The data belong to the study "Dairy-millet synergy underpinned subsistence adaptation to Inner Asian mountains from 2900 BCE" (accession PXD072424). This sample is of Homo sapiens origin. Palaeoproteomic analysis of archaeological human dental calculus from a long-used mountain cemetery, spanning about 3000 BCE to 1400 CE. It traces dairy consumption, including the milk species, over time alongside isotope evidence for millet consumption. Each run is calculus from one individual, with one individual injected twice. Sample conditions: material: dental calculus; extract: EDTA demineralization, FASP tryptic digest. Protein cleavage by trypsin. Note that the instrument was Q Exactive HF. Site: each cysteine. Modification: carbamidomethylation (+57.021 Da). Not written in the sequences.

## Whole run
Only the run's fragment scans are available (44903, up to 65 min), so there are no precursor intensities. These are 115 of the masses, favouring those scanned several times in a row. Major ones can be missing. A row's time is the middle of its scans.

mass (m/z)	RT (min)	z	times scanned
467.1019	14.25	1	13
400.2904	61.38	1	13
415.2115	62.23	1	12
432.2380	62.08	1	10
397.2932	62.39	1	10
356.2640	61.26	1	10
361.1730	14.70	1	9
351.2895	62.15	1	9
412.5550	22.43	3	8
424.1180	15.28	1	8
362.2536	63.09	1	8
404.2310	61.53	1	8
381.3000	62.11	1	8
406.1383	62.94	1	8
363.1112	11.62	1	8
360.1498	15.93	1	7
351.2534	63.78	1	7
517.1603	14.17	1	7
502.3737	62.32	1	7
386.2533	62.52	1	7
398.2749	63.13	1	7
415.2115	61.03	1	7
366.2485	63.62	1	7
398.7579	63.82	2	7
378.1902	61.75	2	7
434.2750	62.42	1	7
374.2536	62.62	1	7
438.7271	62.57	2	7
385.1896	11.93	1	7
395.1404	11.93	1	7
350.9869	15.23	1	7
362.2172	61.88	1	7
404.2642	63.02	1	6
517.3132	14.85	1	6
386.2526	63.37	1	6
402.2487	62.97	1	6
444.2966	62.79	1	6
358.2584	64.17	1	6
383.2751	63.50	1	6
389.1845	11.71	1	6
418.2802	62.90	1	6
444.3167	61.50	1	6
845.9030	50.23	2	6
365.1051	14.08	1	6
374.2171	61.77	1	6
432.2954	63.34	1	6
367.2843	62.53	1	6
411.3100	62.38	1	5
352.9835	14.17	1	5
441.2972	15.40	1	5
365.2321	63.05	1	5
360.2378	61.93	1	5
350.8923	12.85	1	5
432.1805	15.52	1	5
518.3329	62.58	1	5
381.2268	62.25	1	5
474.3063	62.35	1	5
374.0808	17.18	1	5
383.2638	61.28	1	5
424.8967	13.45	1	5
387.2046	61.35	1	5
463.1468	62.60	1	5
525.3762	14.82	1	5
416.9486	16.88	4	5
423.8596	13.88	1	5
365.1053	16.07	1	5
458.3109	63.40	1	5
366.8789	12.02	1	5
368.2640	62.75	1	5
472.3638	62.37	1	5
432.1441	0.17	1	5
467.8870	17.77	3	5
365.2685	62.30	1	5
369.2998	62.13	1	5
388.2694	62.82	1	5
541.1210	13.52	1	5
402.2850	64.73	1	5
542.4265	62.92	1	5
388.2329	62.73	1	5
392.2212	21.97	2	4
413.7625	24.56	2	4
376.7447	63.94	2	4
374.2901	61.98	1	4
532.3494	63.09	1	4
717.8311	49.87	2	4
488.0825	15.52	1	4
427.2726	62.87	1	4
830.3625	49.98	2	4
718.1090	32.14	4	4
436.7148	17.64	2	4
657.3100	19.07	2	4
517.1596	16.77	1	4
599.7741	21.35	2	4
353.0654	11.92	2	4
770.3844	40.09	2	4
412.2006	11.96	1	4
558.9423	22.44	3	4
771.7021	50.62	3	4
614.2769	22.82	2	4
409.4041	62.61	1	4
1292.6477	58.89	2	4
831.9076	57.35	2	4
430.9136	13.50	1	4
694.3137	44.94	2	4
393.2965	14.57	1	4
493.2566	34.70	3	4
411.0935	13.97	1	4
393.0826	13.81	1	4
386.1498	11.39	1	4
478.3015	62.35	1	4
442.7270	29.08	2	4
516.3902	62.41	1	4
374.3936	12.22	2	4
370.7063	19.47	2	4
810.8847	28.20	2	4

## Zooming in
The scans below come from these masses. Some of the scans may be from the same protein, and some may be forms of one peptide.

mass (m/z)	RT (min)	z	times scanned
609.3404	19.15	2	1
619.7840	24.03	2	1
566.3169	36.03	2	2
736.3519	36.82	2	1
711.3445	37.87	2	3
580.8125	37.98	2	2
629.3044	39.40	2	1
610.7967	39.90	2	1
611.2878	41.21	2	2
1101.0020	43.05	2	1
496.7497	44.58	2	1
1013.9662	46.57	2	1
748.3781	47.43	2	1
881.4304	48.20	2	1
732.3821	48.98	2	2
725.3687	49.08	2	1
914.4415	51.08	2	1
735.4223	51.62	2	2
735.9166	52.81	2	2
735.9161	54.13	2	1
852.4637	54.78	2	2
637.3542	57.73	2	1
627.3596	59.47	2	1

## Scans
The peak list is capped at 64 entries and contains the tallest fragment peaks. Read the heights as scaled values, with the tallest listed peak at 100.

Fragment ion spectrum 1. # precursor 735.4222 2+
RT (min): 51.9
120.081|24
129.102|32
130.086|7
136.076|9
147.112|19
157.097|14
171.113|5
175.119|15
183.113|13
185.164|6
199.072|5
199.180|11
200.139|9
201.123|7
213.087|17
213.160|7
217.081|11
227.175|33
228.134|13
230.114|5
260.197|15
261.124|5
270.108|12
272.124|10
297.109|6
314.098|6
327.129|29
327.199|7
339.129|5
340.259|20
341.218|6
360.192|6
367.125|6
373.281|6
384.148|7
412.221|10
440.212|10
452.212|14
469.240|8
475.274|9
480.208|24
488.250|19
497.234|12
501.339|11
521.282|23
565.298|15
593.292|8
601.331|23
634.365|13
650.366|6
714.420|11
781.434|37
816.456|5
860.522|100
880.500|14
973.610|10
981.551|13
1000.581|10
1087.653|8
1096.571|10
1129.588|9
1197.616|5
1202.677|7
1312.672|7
Peak labels: y1 +K at 147.11, y2 +L at 260.20, y3 +I at 373.28, y4 +Q at 501.34, y7 +PYV at 860.52, y8 +L at 973.61, y9 +N at 1087.65, y10 +D at 1202.68, y11(2+) +P at 650.37, b2 +IG at 171.11, b5 +PDN at 497.23, y1-18 at 129.10, y1-17 at 130.09, b5-17 at 480.21, b6-17 at 593.29, a5 at 469.24, internal GPD at 270.11, internal PDN at 327.13, internal VQI at 341.22, internal PYV at 360.19, internal GPDN at 384.15, internal PDNL at 440.21, internal NLPY at 488.25, internal PYVQI at 601.33, internal PYVQIL at 714.42, Imm-Y at 136.08
Candidate: IGPDNLPYVQILK
Confidence: very high
Source protein: Fibroblast growth factor receptor 1 (FGFR1, P11362)

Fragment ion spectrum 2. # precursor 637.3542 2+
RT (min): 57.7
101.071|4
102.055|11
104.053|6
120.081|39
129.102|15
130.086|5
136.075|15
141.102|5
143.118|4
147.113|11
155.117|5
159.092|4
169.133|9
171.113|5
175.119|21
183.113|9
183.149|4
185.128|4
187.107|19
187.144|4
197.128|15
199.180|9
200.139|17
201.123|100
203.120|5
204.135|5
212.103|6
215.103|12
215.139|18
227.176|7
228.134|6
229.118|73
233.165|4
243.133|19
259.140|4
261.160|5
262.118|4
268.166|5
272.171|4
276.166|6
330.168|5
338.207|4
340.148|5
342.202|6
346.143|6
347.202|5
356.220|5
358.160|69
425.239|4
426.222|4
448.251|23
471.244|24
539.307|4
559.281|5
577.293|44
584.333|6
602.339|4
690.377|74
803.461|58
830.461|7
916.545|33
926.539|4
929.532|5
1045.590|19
Peak labels: y1 +R at 175.12, y2 +T at 276.17, y3 +A at 347.20, y4 +T at 448.25, y5 +Q[Deamidated] at 577.29, y6 +I at 690.38, y7 +L at 803.46, y8 +L at 916.55, y9 +E at 1045.59, b2 +DL at 229.12, b3 +E at 358.16, b4 +L at 471.24, b5 +L at 584.33, y2-17 at 259.14, y5-18 at 559.28, b3-18 at 340.15, a2 at 201.12, a3 at 330.17, internal LL-28 at 199.18, internal LE-28 at 215.14, internal LL at 227.18, internal LE at 243.13, internal LEL-18 at 338.21, internal LEL at 356.22, Imm-E at 102.06
Candidate: DLELLIQ[Deamidated]TATR
Confidence: very high
Source protein: Nucleobindin-1 (NUCB1, Q02818)

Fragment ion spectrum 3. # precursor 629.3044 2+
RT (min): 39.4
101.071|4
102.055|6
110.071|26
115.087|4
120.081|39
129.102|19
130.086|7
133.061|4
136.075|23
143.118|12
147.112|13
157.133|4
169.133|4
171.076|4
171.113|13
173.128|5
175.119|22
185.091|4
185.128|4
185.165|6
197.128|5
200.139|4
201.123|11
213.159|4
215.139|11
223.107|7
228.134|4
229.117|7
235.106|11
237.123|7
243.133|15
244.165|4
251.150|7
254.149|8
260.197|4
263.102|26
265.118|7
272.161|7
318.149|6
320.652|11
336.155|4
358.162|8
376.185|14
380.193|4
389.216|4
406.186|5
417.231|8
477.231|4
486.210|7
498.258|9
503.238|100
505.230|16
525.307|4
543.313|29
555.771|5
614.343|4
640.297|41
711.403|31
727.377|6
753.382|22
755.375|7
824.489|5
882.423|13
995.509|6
Peak labels: y1 +R at 175.12, y3 +AC at 406.19, y4 +P at 503.24, y5 +H at 640.30, y5(2+) at 320.65, y6 +L at 753.38, y7 +E at 882.42, y8 +L at 995.51, y8(2+) at 498.26, y9(2+) +D at 555.77, b2 +FD at 263.10, b3 +L at 376.19, b4 +E at 505.23, b6 +LH at 755.38, y4-17 at 486.21, a2 at 235.11, a4 at 477.23, a6 at 727.38, internal DL-28 at 201.12, internal LE-28 at 215.14, internal DL at 229.12, internal LE at 243.13, internal LH at 251.15, internal DLE at 358.16, internal ELH at 380.19, Imm-E at 102.06, Imm-H at 110.07, Imm-F at 120.08
Candidate: FDLELHPACR
Confidence: very high
Source protein: Procollagen C-endopeptidase enhancer 1 (PCOLCE, Q15113)

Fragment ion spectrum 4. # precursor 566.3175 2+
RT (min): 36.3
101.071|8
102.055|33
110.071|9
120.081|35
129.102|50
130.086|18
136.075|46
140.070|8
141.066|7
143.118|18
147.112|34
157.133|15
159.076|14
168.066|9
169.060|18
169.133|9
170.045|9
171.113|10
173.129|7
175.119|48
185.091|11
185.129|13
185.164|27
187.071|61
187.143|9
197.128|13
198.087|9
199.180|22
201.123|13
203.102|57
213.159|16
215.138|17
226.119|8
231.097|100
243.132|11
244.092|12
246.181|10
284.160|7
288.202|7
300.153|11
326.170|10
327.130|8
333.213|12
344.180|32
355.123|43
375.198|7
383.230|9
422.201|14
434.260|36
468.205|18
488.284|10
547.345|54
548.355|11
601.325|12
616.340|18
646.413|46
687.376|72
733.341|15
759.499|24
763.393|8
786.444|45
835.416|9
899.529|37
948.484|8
Peak labels: y1 +K at 147.11, y2 +V at 246.18, y3 +S at 333.21, y4 +T at 434.26, y5 +I at 547.35, y6 +V at 646.41, y7 +L at 759.50, b2 +Q[Deamidated]G at 187.07, b3 +G at 244.09, y1-18 at 129.10, y1-17 at 130.09, b2-18 at 169.06, b2-17 at 170.05, b4-18 at 355.12, b5-18 at 468.21, a1 at 102.06, a2 at 159.08, internal GEL at 300.15
Candidate: Q[Deamidated]GGELVITSVK
Confidence: very high
Source protein: Secreted frizzled-related protein 2 (SFRP2, Q96HF1)

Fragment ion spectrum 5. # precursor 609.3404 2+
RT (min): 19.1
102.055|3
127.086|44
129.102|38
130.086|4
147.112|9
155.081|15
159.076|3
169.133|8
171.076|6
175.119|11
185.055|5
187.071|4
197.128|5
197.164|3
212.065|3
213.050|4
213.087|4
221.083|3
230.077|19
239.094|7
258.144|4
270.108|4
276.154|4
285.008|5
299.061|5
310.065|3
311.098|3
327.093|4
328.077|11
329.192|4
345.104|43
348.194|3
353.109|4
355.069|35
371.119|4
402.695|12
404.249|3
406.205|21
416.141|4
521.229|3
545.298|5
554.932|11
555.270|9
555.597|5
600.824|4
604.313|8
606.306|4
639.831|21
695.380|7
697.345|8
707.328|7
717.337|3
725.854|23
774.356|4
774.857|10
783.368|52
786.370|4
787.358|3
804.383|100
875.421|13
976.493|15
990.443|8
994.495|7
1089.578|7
Peak labels: y1 +K at 147.11, y2 +E at 276.15, y3 +K at 404.25, y5 +SD at 606.31, y9 at 976.49, y10 +I at 1089.58, y10(2+) at 545.30, y1-18 at 129.10, y1-17 at 130.09, y2-18 at 258.14, p-17(2+) at 600.82, Imm-E at 102.06
Candidate: KIDAAISDKEK
Confidence: high
Source protein: Stromelysin-1 (MMP3, P08254)

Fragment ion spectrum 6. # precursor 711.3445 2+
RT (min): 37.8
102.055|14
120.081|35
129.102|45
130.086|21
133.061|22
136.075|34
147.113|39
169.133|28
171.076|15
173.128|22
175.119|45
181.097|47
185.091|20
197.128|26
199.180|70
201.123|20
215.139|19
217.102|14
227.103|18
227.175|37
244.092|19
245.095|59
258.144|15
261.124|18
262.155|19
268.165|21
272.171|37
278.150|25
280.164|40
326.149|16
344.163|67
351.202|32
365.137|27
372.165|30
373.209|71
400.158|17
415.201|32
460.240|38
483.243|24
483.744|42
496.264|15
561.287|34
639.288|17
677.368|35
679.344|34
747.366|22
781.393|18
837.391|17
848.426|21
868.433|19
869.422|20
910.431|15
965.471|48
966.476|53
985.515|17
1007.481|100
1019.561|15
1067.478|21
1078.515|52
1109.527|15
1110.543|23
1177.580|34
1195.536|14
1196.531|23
Peak labels: y1 +K at 147.11, y3 +PE at 373.21, y4 +S at 460.24, y5 +T at 561.29, y6 +W at 747.37, y7 +Y at 910.43, y8 +P at 1007.48, y9 +A at 1078.52, y10 +V at 1177.58, b2 +M[Oxidation]P at 245.10, b3 +V at 344.16, b4 +A at 415.20, y1-18 at 129.10, y1-17 at 130.09, y2-18 at 258.14, b2-64 at 181.10, b3-64 at 280.16, b3-18 at 326.15, b4-64 at 351.20, a2 at 217.10, p-64(2+) at 679.34, internal PVA at 268.17, Imm-E at 102.06, Imm-Y at 136.08
Candidate: M[Oxidation]PVAPYWTSPEK
Confidence: very high
Source protein: Fibroblast growth factor receptor 1 (FGFR1, P11362)

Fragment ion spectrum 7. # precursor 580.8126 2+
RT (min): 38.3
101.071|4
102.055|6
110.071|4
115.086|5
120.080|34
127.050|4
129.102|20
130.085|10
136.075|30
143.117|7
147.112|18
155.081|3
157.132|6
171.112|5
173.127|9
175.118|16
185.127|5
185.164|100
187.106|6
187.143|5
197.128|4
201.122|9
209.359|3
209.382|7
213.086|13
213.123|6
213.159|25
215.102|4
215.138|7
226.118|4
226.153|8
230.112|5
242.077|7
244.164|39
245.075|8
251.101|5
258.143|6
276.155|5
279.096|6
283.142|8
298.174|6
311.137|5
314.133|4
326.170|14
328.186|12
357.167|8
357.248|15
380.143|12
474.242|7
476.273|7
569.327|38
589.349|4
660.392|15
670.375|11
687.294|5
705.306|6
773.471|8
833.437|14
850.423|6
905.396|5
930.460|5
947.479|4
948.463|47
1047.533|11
Peak labels: y1 +K at 147.11, y2 +P at 244.16, y3 +L at 357.25, y5 +PD at 569.33, y6 +T at 670.38, y7 +Y at 833.44, y8 +N[Deamidated] at 948.46, y9 +V at 1047.53, b2 +IV at 213.16, b3 +N[Deamidated] at 328.19, y1-18 at 129.10, y1-17 at 130.09, y2-18 at 226.15, y8-18 at 930.46, a2 at 185.16, internal VN[Deamidated]-28 at 187.11, internal PD at 213.09, internal VN[Deamidated] at 215.10, internal N[Deamidated]Y-28 at 251.10, internal N[Deamidated]Y at 279.10, internal TPD at 314.13, internal PDL at 326.17, internal N[Deamidated]YT at 380.14, Imm-Y at 136.08
Candidate: IVN[Deamidated]YTPDLPK
Confidence: very high
Source protein: Stromelysin-1 (MMP3, P08254)

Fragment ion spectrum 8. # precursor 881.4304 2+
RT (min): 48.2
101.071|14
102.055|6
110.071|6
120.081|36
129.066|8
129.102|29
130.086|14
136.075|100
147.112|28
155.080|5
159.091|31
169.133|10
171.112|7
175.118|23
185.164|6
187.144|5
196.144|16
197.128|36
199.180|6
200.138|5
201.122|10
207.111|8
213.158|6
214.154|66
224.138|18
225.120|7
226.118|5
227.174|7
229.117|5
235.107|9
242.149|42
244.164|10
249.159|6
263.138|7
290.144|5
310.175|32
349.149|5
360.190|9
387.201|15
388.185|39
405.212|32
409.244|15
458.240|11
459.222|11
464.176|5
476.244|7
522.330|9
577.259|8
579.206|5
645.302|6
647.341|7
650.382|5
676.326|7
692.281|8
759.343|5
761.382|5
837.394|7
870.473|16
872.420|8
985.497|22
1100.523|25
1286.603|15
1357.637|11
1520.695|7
Peak labels: y1 +K at 147.11, y2 +Y at 310.18, y3 +V at 409.24, y4 +I at 522.33, y5 +Q at 650.38, y7 +GY at 870.47, y8 +D at 985.50, y9 +D at 1100.52, y10 +W at 1286.60, y11 +A at 1357.64, y12 +Y at 1520.70, b2 +QL at 242.15, b3 +Y at 405.21, b4 +A at 476.24, y1-18 at 129.10, y1-17 at 130.09, b2-18 at 224.14, b2-17 at 225.12, b3-18 at 387.20, b3-17 at 388.19, b4-18 at 458.24, b4-17 at 459.22, b5-17 at 645.30, b6-18 at 759.34, a1 at 101.07, a2 at 214.15, p-18(2+) at 872.42, internal IV-28 at 185.16, internal YA-28 at 207.11, internal IV at 213.16, internal YA at 235.11, internal VY at 263.14, internal GYQ at 349.15, internal DGYQ at 464.18, Imm-Y at 136.08, Imm-W at 159.09
Candidate: QLYAWDDGYQIVYK
Confidence: very high
Source protein: Olfactomedin-like protein 3 (OLFML3, Q9NRN5)

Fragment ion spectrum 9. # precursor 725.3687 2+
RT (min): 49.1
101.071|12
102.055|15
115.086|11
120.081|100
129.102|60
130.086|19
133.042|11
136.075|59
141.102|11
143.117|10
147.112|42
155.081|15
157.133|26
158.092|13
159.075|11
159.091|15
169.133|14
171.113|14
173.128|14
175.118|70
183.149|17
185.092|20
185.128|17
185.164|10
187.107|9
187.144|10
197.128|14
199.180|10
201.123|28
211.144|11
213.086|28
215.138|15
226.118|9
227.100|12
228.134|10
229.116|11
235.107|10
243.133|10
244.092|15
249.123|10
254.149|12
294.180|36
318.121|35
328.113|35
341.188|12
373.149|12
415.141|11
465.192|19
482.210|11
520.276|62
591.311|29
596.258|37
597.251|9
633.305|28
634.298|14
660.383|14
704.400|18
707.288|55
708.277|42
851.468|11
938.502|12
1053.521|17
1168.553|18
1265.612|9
Peak labels: y1 +K at 147.11, y2 +F at 294.18, y4 +PE at 520.28, y5 +A at 591.31, y6 +L at 704.40, y7 +F at 851.47, y8 +S at 938.50, y9 +D at 1053.52, y10 +D at 1168.55, y11 +P at 1265.61, y11(2+) at 633.31, b2 +LA at 185.13, y1-18 at 129.10, y1-17 at 130.09, a2 at 157.13, internal PDD at 328.11, Imm-E at 102.06, Imm-F at 120.08
Candidate: LAPDDSFLAPEFK
Confidence: very high
Source protein: A disintegrin and metalloproteinase with thrombospondin motifs 8 (ADAMTS8, Q9UP79)

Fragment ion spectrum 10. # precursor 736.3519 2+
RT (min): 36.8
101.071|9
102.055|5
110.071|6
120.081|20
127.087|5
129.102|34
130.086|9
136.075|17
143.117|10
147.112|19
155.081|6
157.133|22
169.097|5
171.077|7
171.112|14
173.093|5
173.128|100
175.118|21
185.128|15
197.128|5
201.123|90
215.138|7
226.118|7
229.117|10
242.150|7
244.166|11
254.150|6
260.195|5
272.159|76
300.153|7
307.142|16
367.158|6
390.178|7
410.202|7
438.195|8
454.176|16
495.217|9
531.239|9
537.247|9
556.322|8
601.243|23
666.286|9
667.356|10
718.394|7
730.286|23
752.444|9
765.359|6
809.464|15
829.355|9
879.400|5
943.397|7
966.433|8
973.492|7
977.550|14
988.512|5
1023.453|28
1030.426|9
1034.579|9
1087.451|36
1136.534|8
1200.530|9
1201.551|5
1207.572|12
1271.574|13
Peak labels: y1 +K at 147.11, y2 +C at 307.14, y3 +M[Oxidation] at 454.18, y4 +F at 601.24, y5 +E at 730.29, y6 +V at 829.36, y7 +N at 943.40, y8 +S at 1030.43, y9 +G at 1087.45, y10 +L at 1200.53, y11 +A at 1271.57, b2 +TV at 201.12, b3 +A at 272.16, y1-18 at 129.10, y1-17 at 130.09, y3-64 at 390.18, y4-64 at 537.25, y5-64 at 666.29, y6-64 at 765.36, y7-64 at 879.40, y8-64 at 966.43, y9-64 at 1023.45, y10-64 at 1136.53, y11-64 at 1207.57, b3-18 at 254.15, a2 at 173.13, a3 at 244.17, internal VA-28 at 143.12, internal AL-28 at 157.13, internal VA at 171.11, internal AL at 185.13, internal VE at 229.12, internal ALG at 242.15, Imm-E at 102.06, Imm-F at 120.08
Candidate: TVALGSNVEFM[Oxidation]CK
Confidence: very high
Source protein: Fibroblast growth factor receptor 1 (FGFR1, P11362)

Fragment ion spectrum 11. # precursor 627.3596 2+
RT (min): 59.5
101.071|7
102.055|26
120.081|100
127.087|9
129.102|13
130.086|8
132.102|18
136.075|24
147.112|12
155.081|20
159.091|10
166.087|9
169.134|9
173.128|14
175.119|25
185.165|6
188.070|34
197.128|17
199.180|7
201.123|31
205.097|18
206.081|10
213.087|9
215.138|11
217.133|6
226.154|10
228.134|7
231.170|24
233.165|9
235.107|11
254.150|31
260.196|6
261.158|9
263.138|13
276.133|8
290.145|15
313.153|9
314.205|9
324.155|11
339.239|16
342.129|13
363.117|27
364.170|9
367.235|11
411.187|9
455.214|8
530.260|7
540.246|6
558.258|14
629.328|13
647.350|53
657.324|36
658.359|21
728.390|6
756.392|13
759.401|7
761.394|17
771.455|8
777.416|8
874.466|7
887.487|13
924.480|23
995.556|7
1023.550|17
Peak labels: y1 +L at 132.10, y2 +V at 231.17, y8 at 887.49, b2 +GP at 155.08, b3 +V at 254.15, b4 +L at 367.24, b8 at 777.42, b9 +F at 924.48, b10 +V at 1023.55, b8-18 at 759.40, a2 at 127.09, a3 at 226.15, a4 at 339.24, a10 at 995.56, internal PPE at 324.16, internal PPES at 411.19, internal PPESF at 558.26, internal PPESFV at 657.32, Imm-E at 102.06, Imm-F at 120.08
Candidate: GPVLPPESFVVL
Confidence: very high
Source protein: Procollagen C-endopeptidase enhancer 1 (PCOLCE, Q15113)

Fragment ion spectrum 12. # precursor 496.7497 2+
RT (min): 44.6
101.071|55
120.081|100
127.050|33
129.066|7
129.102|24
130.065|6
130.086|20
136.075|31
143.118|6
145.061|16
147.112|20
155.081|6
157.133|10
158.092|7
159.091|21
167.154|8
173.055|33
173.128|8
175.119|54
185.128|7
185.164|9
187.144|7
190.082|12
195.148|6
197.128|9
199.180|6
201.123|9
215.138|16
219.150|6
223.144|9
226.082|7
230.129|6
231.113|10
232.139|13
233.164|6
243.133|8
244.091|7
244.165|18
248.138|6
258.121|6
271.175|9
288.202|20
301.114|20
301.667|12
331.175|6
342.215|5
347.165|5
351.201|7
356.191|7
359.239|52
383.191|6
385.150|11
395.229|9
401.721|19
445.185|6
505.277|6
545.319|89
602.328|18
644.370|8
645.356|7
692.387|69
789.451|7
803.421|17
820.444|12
Peak labels: y1 +R at 175.12, y2 +I at 288.20, y3 +A at 359.24, y4 +W at 545.32, y5 +F at 692.39, y6 +Q at 820.44, b2 +GN[Deamidated] at 173.06, b3 +Q at 301.11, y1-17 at 158.09, y2-17 at 271.18, y3-17 at 342.22, y6-17 at 803.42, a2 at 145.06, internal AI-28 at 157.13, internal AI at 185.13, internal WA-28 at 230.13, internal N[Deamidated]Q at 244.09, internal WA at 258.12, Imm-Q at 101.07, Imm-F at 120.08, Imm-W at 159.09
Candidate: GN[Deamidated]QFWAIR
Confidence: very high
Source protein: Stromelysin-1 (MMP3, P08254)

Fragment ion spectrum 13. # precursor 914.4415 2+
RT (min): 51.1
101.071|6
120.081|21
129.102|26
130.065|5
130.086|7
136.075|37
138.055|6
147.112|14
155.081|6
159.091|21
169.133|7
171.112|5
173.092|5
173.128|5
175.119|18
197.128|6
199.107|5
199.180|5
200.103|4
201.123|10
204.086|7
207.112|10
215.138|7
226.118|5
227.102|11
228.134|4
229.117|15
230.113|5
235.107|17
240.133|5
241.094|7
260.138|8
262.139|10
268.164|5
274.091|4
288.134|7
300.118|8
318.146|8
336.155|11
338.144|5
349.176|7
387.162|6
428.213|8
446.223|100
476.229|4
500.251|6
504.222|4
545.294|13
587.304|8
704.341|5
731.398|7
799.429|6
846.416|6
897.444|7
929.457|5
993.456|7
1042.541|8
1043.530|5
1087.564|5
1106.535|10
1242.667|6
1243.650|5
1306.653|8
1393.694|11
Peak labels: y1 +K at 147.11, y2 +D at 262.14, y3 +S at 349.18, y4 +P at 446.22, y5 +V at 545.29, y7 +SV at 731.40, y8 +D at 846.42, y9 +M[Oxidation] at 993.46, y10 +I at 1106.54, y12 +SI at 1306.65, b2 +YA at 235.11, b3 +T at 336.16, y1-18 at 129.10, y1-17 at 130.09, y4-18 at 428.21, y9-64 at 929.46, y10-64 at 1042.54, b3-18 at 318.15, b4-18 at 504.22, b6-18 at 704.34, a2 at 207.11, internal AT-18 at 155.08, internal VP-28 at 169.13, internal AT at 173.09, internal SI-28 at 173.13, internal VP at 197.13, internal SI at 201.12, internal TW-28 at 260.14, internal TW at 288.13, internal PSD at 300.12, Imm-Y at 136.08, Imm-W at 159.09
Candidate: YATWSIIM[Oxidation]DSVVPSDK
Confidence: very high
Source protein: Fibroblast growth factor receptor 1 (FGFR1, P11362)

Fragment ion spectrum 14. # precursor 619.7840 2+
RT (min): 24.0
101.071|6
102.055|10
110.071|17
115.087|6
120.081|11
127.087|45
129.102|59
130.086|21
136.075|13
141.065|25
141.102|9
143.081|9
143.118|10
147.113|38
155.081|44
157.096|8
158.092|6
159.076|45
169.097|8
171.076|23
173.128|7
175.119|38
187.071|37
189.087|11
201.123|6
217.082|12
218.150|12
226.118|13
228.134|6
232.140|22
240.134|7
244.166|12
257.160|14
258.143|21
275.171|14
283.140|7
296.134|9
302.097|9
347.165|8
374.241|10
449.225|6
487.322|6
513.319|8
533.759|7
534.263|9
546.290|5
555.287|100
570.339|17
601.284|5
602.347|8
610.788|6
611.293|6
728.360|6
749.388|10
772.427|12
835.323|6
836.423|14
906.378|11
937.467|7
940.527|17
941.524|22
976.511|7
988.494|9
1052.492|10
Peak labels: y1 +K at 147.11, y2 +Q at 275.17, y3 +V at 374.24, y4 +L at 487.32, y5 +N[Deamidated] at 602.35, y6 +M[Oxidation] at 749.39, y7 +S at 836.42, y8 +T at 937.47, y9 +D at 1052.49, b2 +GE at 187.07, b3 +D at 302.10, y1-18 at 129.10, y1-17 at 130.09, y2-18 at 257.16, y2-17 at 258.14, y9-64 at 988.49, a2 at 159.08, Imm-Q at 101.07, Imm-E at 102.06
Candidate: GEDTSM[Oxidation]N[Deamidated]LVQK
Confidence: very high
Source protein: Stromelysin-1 (MMP3, P08254)

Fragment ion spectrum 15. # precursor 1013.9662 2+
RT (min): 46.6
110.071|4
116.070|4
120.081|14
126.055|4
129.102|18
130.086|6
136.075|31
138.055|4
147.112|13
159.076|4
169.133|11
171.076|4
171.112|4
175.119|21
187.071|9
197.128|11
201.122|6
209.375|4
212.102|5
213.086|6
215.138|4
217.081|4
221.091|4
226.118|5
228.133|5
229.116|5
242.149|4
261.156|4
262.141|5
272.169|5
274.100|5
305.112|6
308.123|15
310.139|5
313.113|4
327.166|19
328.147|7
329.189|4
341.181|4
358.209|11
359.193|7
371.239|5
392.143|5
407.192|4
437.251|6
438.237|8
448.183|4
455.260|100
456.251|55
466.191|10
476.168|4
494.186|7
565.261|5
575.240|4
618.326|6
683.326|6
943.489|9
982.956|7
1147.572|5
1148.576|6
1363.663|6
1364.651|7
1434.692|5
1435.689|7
Peak labels: y1 +K at 147.11, y2 +N at 261.16, y3 +P at 358.21, y4 +P at 455.26, y5 +Y at 618.33, y8 +PN[Deamidated]L at 943.49, y10 +GF at 1147.57, y12 +SE at 1363.66, y13 +A at 1434.69, b2 +GE at 187.07, b3 +S at 274.10, b5 +GY at 494.19, y1-18 at 129.10, y1-17 at 130.09, y3-17 at 341.18, y4-18 at 437.25, y4-17 at 438.24, b4-18 at 313.11, b6-18 at 575.24, a2 at 159.08, a5 at 466.19, internal VA at 171.11, internal N[Deamidated]L-28 at 201.12, internal PN at 212.10, internal PN[Deamidated] at 213.09, internal ES at 217.08, internal GY at 221.09, internal N[Deamidated]L at 229.12, internal SGY at 308.12, internal SGYV at 407.19, Imm-F at 120.08, Imm-Y at 136.08, y10 isotope at 1148.58, y13 isotope at 1435.69
Candidate: GESGYVASEGFPN[Deamidated]LYPPNK
Confidence: high
Source protein: Procollagen C-endopeptidase enhancer 1 (PCOLCE, Q15113)

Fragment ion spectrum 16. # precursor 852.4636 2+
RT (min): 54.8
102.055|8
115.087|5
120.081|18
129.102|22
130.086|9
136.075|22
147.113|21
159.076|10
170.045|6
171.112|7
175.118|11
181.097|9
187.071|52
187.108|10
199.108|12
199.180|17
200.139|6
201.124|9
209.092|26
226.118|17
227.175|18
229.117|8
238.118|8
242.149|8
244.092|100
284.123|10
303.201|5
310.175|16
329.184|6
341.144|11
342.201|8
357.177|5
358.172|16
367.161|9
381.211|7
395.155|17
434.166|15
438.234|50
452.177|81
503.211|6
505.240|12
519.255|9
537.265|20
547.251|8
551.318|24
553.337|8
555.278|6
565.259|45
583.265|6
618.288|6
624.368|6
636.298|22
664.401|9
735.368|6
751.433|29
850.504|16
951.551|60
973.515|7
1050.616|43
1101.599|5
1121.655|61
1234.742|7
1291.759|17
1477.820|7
Peak labels: y1 +K at 147.11, y2 +Y at 310.18, y3 +A at 381.21, y4 +G at 438.23, y5 +I at 551.32, y6 +L at 664.40, y7 +S at 751.43, y8 +V at 850.50, y9 +T at 951.55, y10 +V at 1050.62, y11 +A at 1121.66, y12 +L at 1234.74, y13 +G at 1291.76, y15 +GE at 1477.82, b3 +EPG at 284.12, b6 +EGL at 583.27, y1-18 at 129.10, y1-17 at 130.09, b2-18 at 209.09, b4-18 at 395.16, b5-18 at 452.18, b6-18 at 565.26, b7-18 at 636.30, b8-18 at 735.37, a1 at 102.06, a2 at 199.11, a6 at 555.28, internal GE-28 at 159.08, internal GL at 171.11, internal GE at 187.07, internal VS at 187.11, internal LI-28 at 199.18, internal VT at 201.12, internal LI at 227.18, internal GLA at 242.15, internal GEG at 244.09, internal PGEG at 341.14, internal GEGL at 357.18, Imm-Y at 136.08
Candidate: EPGEGLAVTVSLIGAYK
Confidence: very high
Source protein: Procollagen C-endopeptidase enhancer 1 (PCOLCE, Q15113)

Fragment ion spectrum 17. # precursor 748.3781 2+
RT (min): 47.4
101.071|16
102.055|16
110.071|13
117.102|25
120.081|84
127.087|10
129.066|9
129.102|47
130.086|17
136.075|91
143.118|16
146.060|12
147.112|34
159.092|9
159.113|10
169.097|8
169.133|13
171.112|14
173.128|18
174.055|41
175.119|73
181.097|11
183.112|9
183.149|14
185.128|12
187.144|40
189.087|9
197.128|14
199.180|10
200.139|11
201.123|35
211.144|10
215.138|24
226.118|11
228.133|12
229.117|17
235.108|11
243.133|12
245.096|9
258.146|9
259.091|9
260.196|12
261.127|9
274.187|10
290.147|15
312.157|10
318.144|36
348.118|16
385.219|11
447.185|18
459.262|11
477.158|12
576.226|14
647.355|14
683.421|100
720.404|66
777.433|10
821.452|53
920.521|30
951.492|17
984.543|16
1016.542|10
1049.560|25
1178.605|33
Peak labels: y1 +R at 175.12, y6 at 720.40, y7 +T at 821.45, y8 +V at 920.52, y9 +E at 1049.56, y10 +E at 1178.61, b2 +VW[Dioxidation] at 318.14, b3 +E at 447.19, b4 +E at 576.23, a2 at 290.15, internal PLTF at 459.26, internal W[Dioxidation]EE at 477.16, Imm-E at 102.06, Imm-F at 120.08, Imm-W at 159.09
Candidate: VW[Dioxidation]EEVTPLTFSR
Confidence: high
Source protein: Stromelysin-1 (MMP3, P08254) (or a close relative)

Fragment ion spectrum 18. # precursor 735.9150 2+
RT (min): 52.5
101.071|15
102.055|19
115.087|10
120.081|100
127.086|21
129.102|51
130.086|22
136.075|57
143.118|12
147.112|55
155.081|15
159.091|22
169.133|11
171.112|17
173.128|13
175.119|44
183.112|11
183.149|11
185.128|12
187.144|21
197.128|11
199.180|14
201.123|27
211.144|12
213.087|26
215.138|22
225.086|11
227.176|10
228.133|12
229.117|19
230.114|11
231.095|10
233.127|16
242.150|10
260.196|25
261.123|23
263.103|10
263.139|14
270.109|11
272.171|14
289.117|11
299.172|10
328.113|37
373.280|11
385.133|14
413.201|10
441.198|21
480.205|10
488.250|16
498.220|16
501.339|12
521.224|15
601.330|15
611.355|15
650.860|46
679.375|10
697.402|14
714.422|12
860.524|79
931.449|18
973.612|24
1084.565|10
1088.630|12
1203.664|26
Compared with scan 1, the neutral mass is about 0.99 Da heavier. Shared peaks include scan 1's b2, y1, y2, y3, y4, y7 and y8. Moved by the same mass, divided by the ion's charge: scan 1's b5 to 498.22, y9 to 1088.63, y10 to 1203.66, y11(2+) to 650.86.
Peak labels: y1 +K at 147.11, y2 +L at 260.20, y3 +I at 373.28, y4 +Q at 501.34, y7 +PYV at 860.52, y8 +L at 973.61, y9 +N[Deamidated] at 1088.63, y10 +D at 1203.66, y11(2+) +P at 650.86, y12(2+) +G at 679.38, b2 +IG at 171.11, b5 +PDN[Deamidated] at 498.22, y1-18 at 129.10, y1-17 at 130.09, b5-18 at 480.21, a2 at 143.12, internal GPD at 270.11, internal PDN[Deamidated] at 328.11, internal GPDN[Deamidated] at 385.13, internal PDN[Deamidated]L at 441.20, internal PYVQ at 488.25, internal PYVQI at 601.33, internal PYVQIL at 714.42, Imm-Q at 101.07, Imm-Y at 136.08
Candidate: IGPDN[Deamidated]LPYVQILK
Confidence: very high
Source protein: Fibroblast growth factor receptor 1 (FGFR1, P11362)

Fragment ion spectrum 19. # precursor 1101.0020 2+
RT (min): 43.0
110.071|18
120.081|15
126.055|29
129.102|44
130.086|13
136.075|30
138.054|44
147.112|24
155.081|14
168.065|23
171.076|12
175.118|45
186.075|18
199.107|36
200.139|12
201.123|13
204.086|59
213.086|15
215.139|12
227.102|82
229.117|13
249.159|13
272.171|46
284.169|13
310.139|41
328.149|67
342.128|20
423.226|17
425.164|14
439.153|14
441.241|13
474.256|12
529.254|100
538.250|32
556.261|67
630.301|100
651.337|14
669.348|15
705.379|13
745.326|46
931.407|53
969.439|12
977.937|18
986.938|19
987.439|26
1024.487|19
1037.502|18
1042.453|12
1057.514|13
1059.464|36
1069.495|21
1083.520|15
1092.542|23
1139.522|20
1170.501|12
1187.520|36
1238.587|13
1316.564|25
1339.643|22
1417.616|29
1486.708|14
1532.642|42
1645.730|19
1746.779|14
Peak labels: y1 +R at 175.12, y2 +P at 272.17, y4 +PC at 529.25, y5 +T at 630.30, y6 +D at 745.33, y7 +W at 931.41, y8 +Q at 1059.46, y9 +Q at 1187.52, y10 +E at 1316.56, y11 +T at 1417.62, y12 +D at 1532.64, y13 +L at 1645.73, y14 +T at 1746.78, y16(2+) +PQ[Deamidated] at 986.94, b2 +LD at 229.12, b5 +PQ[Deamidated]T at 556.26, b6 +L at 669.35, y9-17 at 1170.50, y16-18(2+) at 977.94, b5-18 at 538.25, b6-18 at 651.34, a2 at 201.12, internal TP at 199.11, internal DP at 213.09, internal TL at 215.14, internal PQ[Deamidated] at 227.10, internal PQ[Deamidated]T-18 at 310.14, internal PQ[Deamidated]T at 328.15, internal DPQ[Deamidated] at 342.13, y16(2+) isotope at 987.44
Candidate: LDPQ[Deamidated]TLDTEQQWDTPCPR
Confidence: high
Source protein: Olfactomedin-like protein 3 (OLFML3, Q9NRN5)

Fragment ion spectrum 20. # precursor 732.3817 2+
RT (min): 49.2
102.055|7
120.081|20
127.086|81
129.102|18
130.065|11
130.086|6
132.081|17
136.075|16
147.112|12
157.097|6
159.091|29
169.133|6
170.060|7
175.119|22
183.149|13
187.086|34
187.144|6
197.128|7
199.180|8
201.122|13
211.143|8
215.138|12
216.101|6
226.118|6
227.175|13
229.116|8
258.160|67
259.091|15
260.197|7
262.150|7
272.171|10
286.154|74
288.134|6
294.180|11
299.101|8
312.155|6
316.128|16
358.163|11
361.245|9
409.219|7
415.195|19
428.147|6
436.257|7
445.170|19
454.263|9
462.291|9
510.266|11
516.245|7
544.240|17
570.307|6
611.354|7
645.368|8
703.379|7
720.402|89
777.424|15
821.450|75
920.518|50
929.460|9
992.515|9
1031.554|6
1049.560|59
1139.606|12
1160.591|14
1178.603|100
Relative to scan 17, this peptide measures about 31.99 Da lighter. Shared peaks include that scan's y1, y6, y7, y8, y9 and y10. Moved by the same mass: scan 17's b2 to 286.15, b3 to 415.20, b4 to 544.24.
Peak labels: y1 +R at 175.12, y2 +S at 262.15, y3 +F at 409.22, y4 +T at 510.27, y6 +PL at 720.40, y7 +T at 821.45, y8 +V at 920.52, y9 +E at 1049.56, y10 +E at 1178.60, b2 +VW at 286.15, b3 +E at 415.20, b4 +E at 544.24, y6-17 at 703.38, y9-18 at 1031.55, y10-18 at 1160.59, a2 at 258.16, a4 at 516.25, internal PL-28 at 183.15, internal LT-28 at 187.14, internal LT-18 at 197.13, internal VT at 201.12, internal PL at 211.14, internal LT at 215.14, internal EV at 229.12, internal EE at 259.09, internal WE-28 at 288.13, internal WE at 316.13, internal EEV at 358.16, internal WEE at 445.17, Imm-E at 102.06, Imm-F at 120.08, Imm-W at 159.09
Candidate: VWEEVTPLTFSR
Confidence: very high
Source protein: Stromelysin-1 (MMP3, P08254) (or a close relative)

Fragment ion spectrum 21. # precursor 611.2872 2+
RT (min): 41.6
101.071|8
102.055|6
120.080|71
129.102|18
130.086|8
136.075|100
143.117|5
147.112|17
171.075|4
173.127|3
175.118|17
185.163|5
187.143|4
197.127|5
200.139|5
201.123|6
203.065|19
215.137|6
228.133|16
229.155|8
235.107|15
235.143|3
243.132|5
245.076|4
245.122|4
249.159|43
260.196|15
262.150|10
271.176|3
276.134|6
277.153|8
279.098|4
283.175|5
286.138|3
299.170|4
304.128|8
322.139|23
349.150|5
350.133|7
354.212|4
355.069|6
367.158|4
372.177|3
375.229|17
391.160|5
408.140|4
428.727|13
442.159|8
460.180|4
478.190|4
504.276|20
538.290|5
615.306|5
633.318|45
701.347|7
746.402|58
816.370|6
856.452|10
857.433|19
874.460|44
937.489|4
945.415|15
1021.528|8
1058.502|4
Peak labels: y1 +K at 147.11, y2 +L at 260.20, y4 +YD at 538.29, y5 +Y at 701.35, y6 +N[Deamidated] at 816.37, y7 +E at 945.42, y8 +L at 1058.50, b2 +YL at 277.15, y1-18 at 129.10, y1-17 at 130.09, a2 at 249.16, internal EN[Deamidated]Y at 408.14, internal N[Deamidated]YY at 442.16, Imm-E at 102.06, Imm-Y at 136.08
Candidate: YLEN[Deamidated]YYDLK
Confidence: very high
Source protein: Stromelysin-1 (MMP3, P08254)

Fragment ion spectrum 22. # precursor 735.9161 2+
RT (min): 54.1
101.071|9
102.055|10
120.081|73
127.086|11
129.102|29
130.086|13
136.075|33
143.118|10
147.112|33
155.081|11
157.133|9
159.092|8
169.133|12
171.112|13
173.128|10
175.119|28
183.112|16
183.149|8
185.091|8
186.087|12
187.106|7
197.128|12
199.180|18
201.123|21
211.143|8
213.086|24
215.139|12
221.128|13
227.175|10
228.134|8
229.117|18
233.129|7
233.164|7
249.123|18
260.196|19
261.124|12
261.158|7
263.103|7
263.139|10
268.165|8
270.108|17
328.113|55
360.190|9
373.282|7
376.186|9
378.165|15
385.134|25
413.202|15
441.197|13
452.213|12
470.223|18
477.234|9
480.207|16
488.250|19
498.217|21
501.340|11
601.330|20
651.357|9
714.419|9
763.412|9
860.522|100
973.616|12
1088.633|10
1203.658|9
The same precursor as scan 18, but 2 min later. The peaks in common include scan 18's b5, y1, y2, y3, y4, y7, y9 and y10.
Peak labels: y1 +K at 147.11, y2 +L at 260.20, y3 +I at 373.28, y4 +Q at 501.34, y7 +PYV at 860.52, y9 +N[Deamidated]L at 1088.63, y10 +D at 1203.66, b2 +IG at 171.11, b3 +P at 268.17, b5 +DN[Deamidated] at 498.22, y1-18 at 129.10, y1-17 at 130.09, b5-18 at 480.21, a2 at 143.12, a5 at 470.22, internal GPD at 270.11, internal PDN[Deamidated] at 328.11, internal PYV at 360.19, internal GPDN[Deamidated] at 385.13, internal PDN[Deamidated]L at 441.20, internal PYVQ at 488.25, internal PYVQI at 601.33, internal PYVQIL at 714.42, Imm-Q at 101.07, Imm-Y at 136.08
Candidate: IGPDN[Deamidated]LPYVQILK
Confidence: very high
Source protein: Fibroblast growth factor receptor 1 (FGFR1, P11362)

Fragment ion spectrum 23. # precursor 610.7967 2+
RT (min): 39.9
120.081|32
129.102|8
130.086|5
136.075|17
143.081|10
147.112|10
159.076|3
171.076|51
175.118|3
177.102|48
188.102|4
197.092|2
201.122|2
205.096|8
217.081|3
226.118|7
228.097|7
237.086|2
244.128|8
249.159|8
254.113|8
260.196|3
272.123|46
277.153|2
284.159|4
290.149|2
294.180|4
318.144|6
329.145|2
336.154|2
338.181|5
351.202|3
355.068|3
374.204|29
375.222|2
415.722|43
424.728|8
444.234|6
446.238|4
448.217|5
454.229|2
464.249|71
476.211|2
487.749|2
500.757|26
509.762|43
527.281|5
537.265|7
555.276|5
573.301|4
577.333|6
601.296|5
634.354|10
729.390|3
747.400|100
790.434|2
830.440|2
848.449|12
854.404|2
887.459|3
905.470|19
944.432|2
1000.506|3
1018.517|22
Relative to scan 21, this peptide measures about 0.98 Da lighter. The peaks in common include scan 21's b2, y1 and y2. Shifted by that mass: scan 21's y7 to 944.43.
Peak labels: y1 +K at 147.11, y2 +L at 260.20, y3 +D at 375.22, y7 at 944.43, b2 +YL at 277.15, y1-18 at 129.10, y1-17 at 130.09, a2 at 249.16, Imm-Y at 136.08
Candidate: YLENYYDLK
Confidence: high
Source protein: Stromelysin-1 (MMP3, P08254)

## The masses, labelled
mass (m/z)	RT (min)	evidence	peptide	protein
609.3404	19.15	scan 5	KIDAAISDKEK	MMP3
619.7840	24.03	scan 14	GEDTSM[Oxidation]N[Deamidated]LVQK	MMP3
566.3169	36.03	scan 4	Q[Deamidated]GGELVITSVK	SFRP2
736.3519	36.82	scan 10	TVALGSNVEFM[Oxidation]CK	FGFR1
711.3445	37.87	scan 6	M[Oxidation]PVAPYWTSPEK	FGFR1
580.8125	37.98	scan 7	IVN[Deamidated]YTPDLPK	MMP3
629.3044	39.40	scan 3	FDLELHPACR	PCOLCE
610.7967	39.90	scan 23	YLENYYDLK	MMP3
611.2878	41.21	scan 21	YLEN[Deamidated]YYDLK	MMP3
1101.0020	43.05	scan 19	LDPQ[Deamidated]TLDTEQQWDTPCPR	OLFML3
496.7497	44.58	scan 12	GN[Deamidated]QFWAIR	MMP3
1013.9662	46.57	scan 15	GESGYVASEGFPN[Deamidated]LYPPNK	PCOLCE
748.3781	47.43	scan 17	VW[Dioxidation]EEVTPLTFSR	MMP3 (or a close relative)
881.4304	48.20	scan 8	QLYAWDDGYQIVYK	OLFML3
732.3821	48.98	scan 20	VWEEVTPLTFSR	MMP3 (or a close relative)
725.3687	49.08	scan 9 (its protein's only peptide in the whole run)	LAPDDSFLAPEFK	ADAMTS8 (rests on one peptide)
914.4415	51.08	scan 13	YATWSIIM[Oxidation]DSVVPSDK	FGFR1
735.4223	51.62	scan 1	IGPDNLPYVQILK	FGFR1
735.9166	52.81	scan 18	IGPDN[Deamidated]LPYVQILK	FGFR1
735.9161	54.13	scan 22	IGPDN[Deamidated]LPYVQILK	FGFR1
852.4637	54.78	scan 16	EPGEGLAVTVSLIGAYK	PCOLCE
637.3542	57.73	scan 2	DLELLIQ[Deamidated]TATR	NUCB1
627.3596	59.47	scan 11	GPVLPPESFVVL	PCOLCE

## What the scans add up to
- Scans 1, 6, 10, 13, 18 and 22: 4 peptides of Fibroblast growth factor receptor 1 (FGFR1, P11362). These scans cover residues 149-160, 210-225, 266-278 and 300-312 of its 822 residues.
- Scans 3, 11, 15 and 16: 4 peptides of Procollagen C-endopeptidase enhancer 1 (PCOLCE, Q15113). These scans cover residues 43-61, 82-91, 349-365 and 409-420 of its 449 residues.
- Scans 5, 7, 12, 14, 17, 20, 21 and 23: 6 peptides of Stromelysin-1 (MMP3, P08254). These scans cover residues 26-45, 118-127, 140-151, 357-364 and 387-397 of its 477 residues. 1 of the peptides could also come from a close relative.
- Scans 8 and 19: 2 peptides of Olfactomedin-like protein 3 (OLFML3, Q9NRN5). These scans cover residues 301-318 and 383-396 of its 406 residues.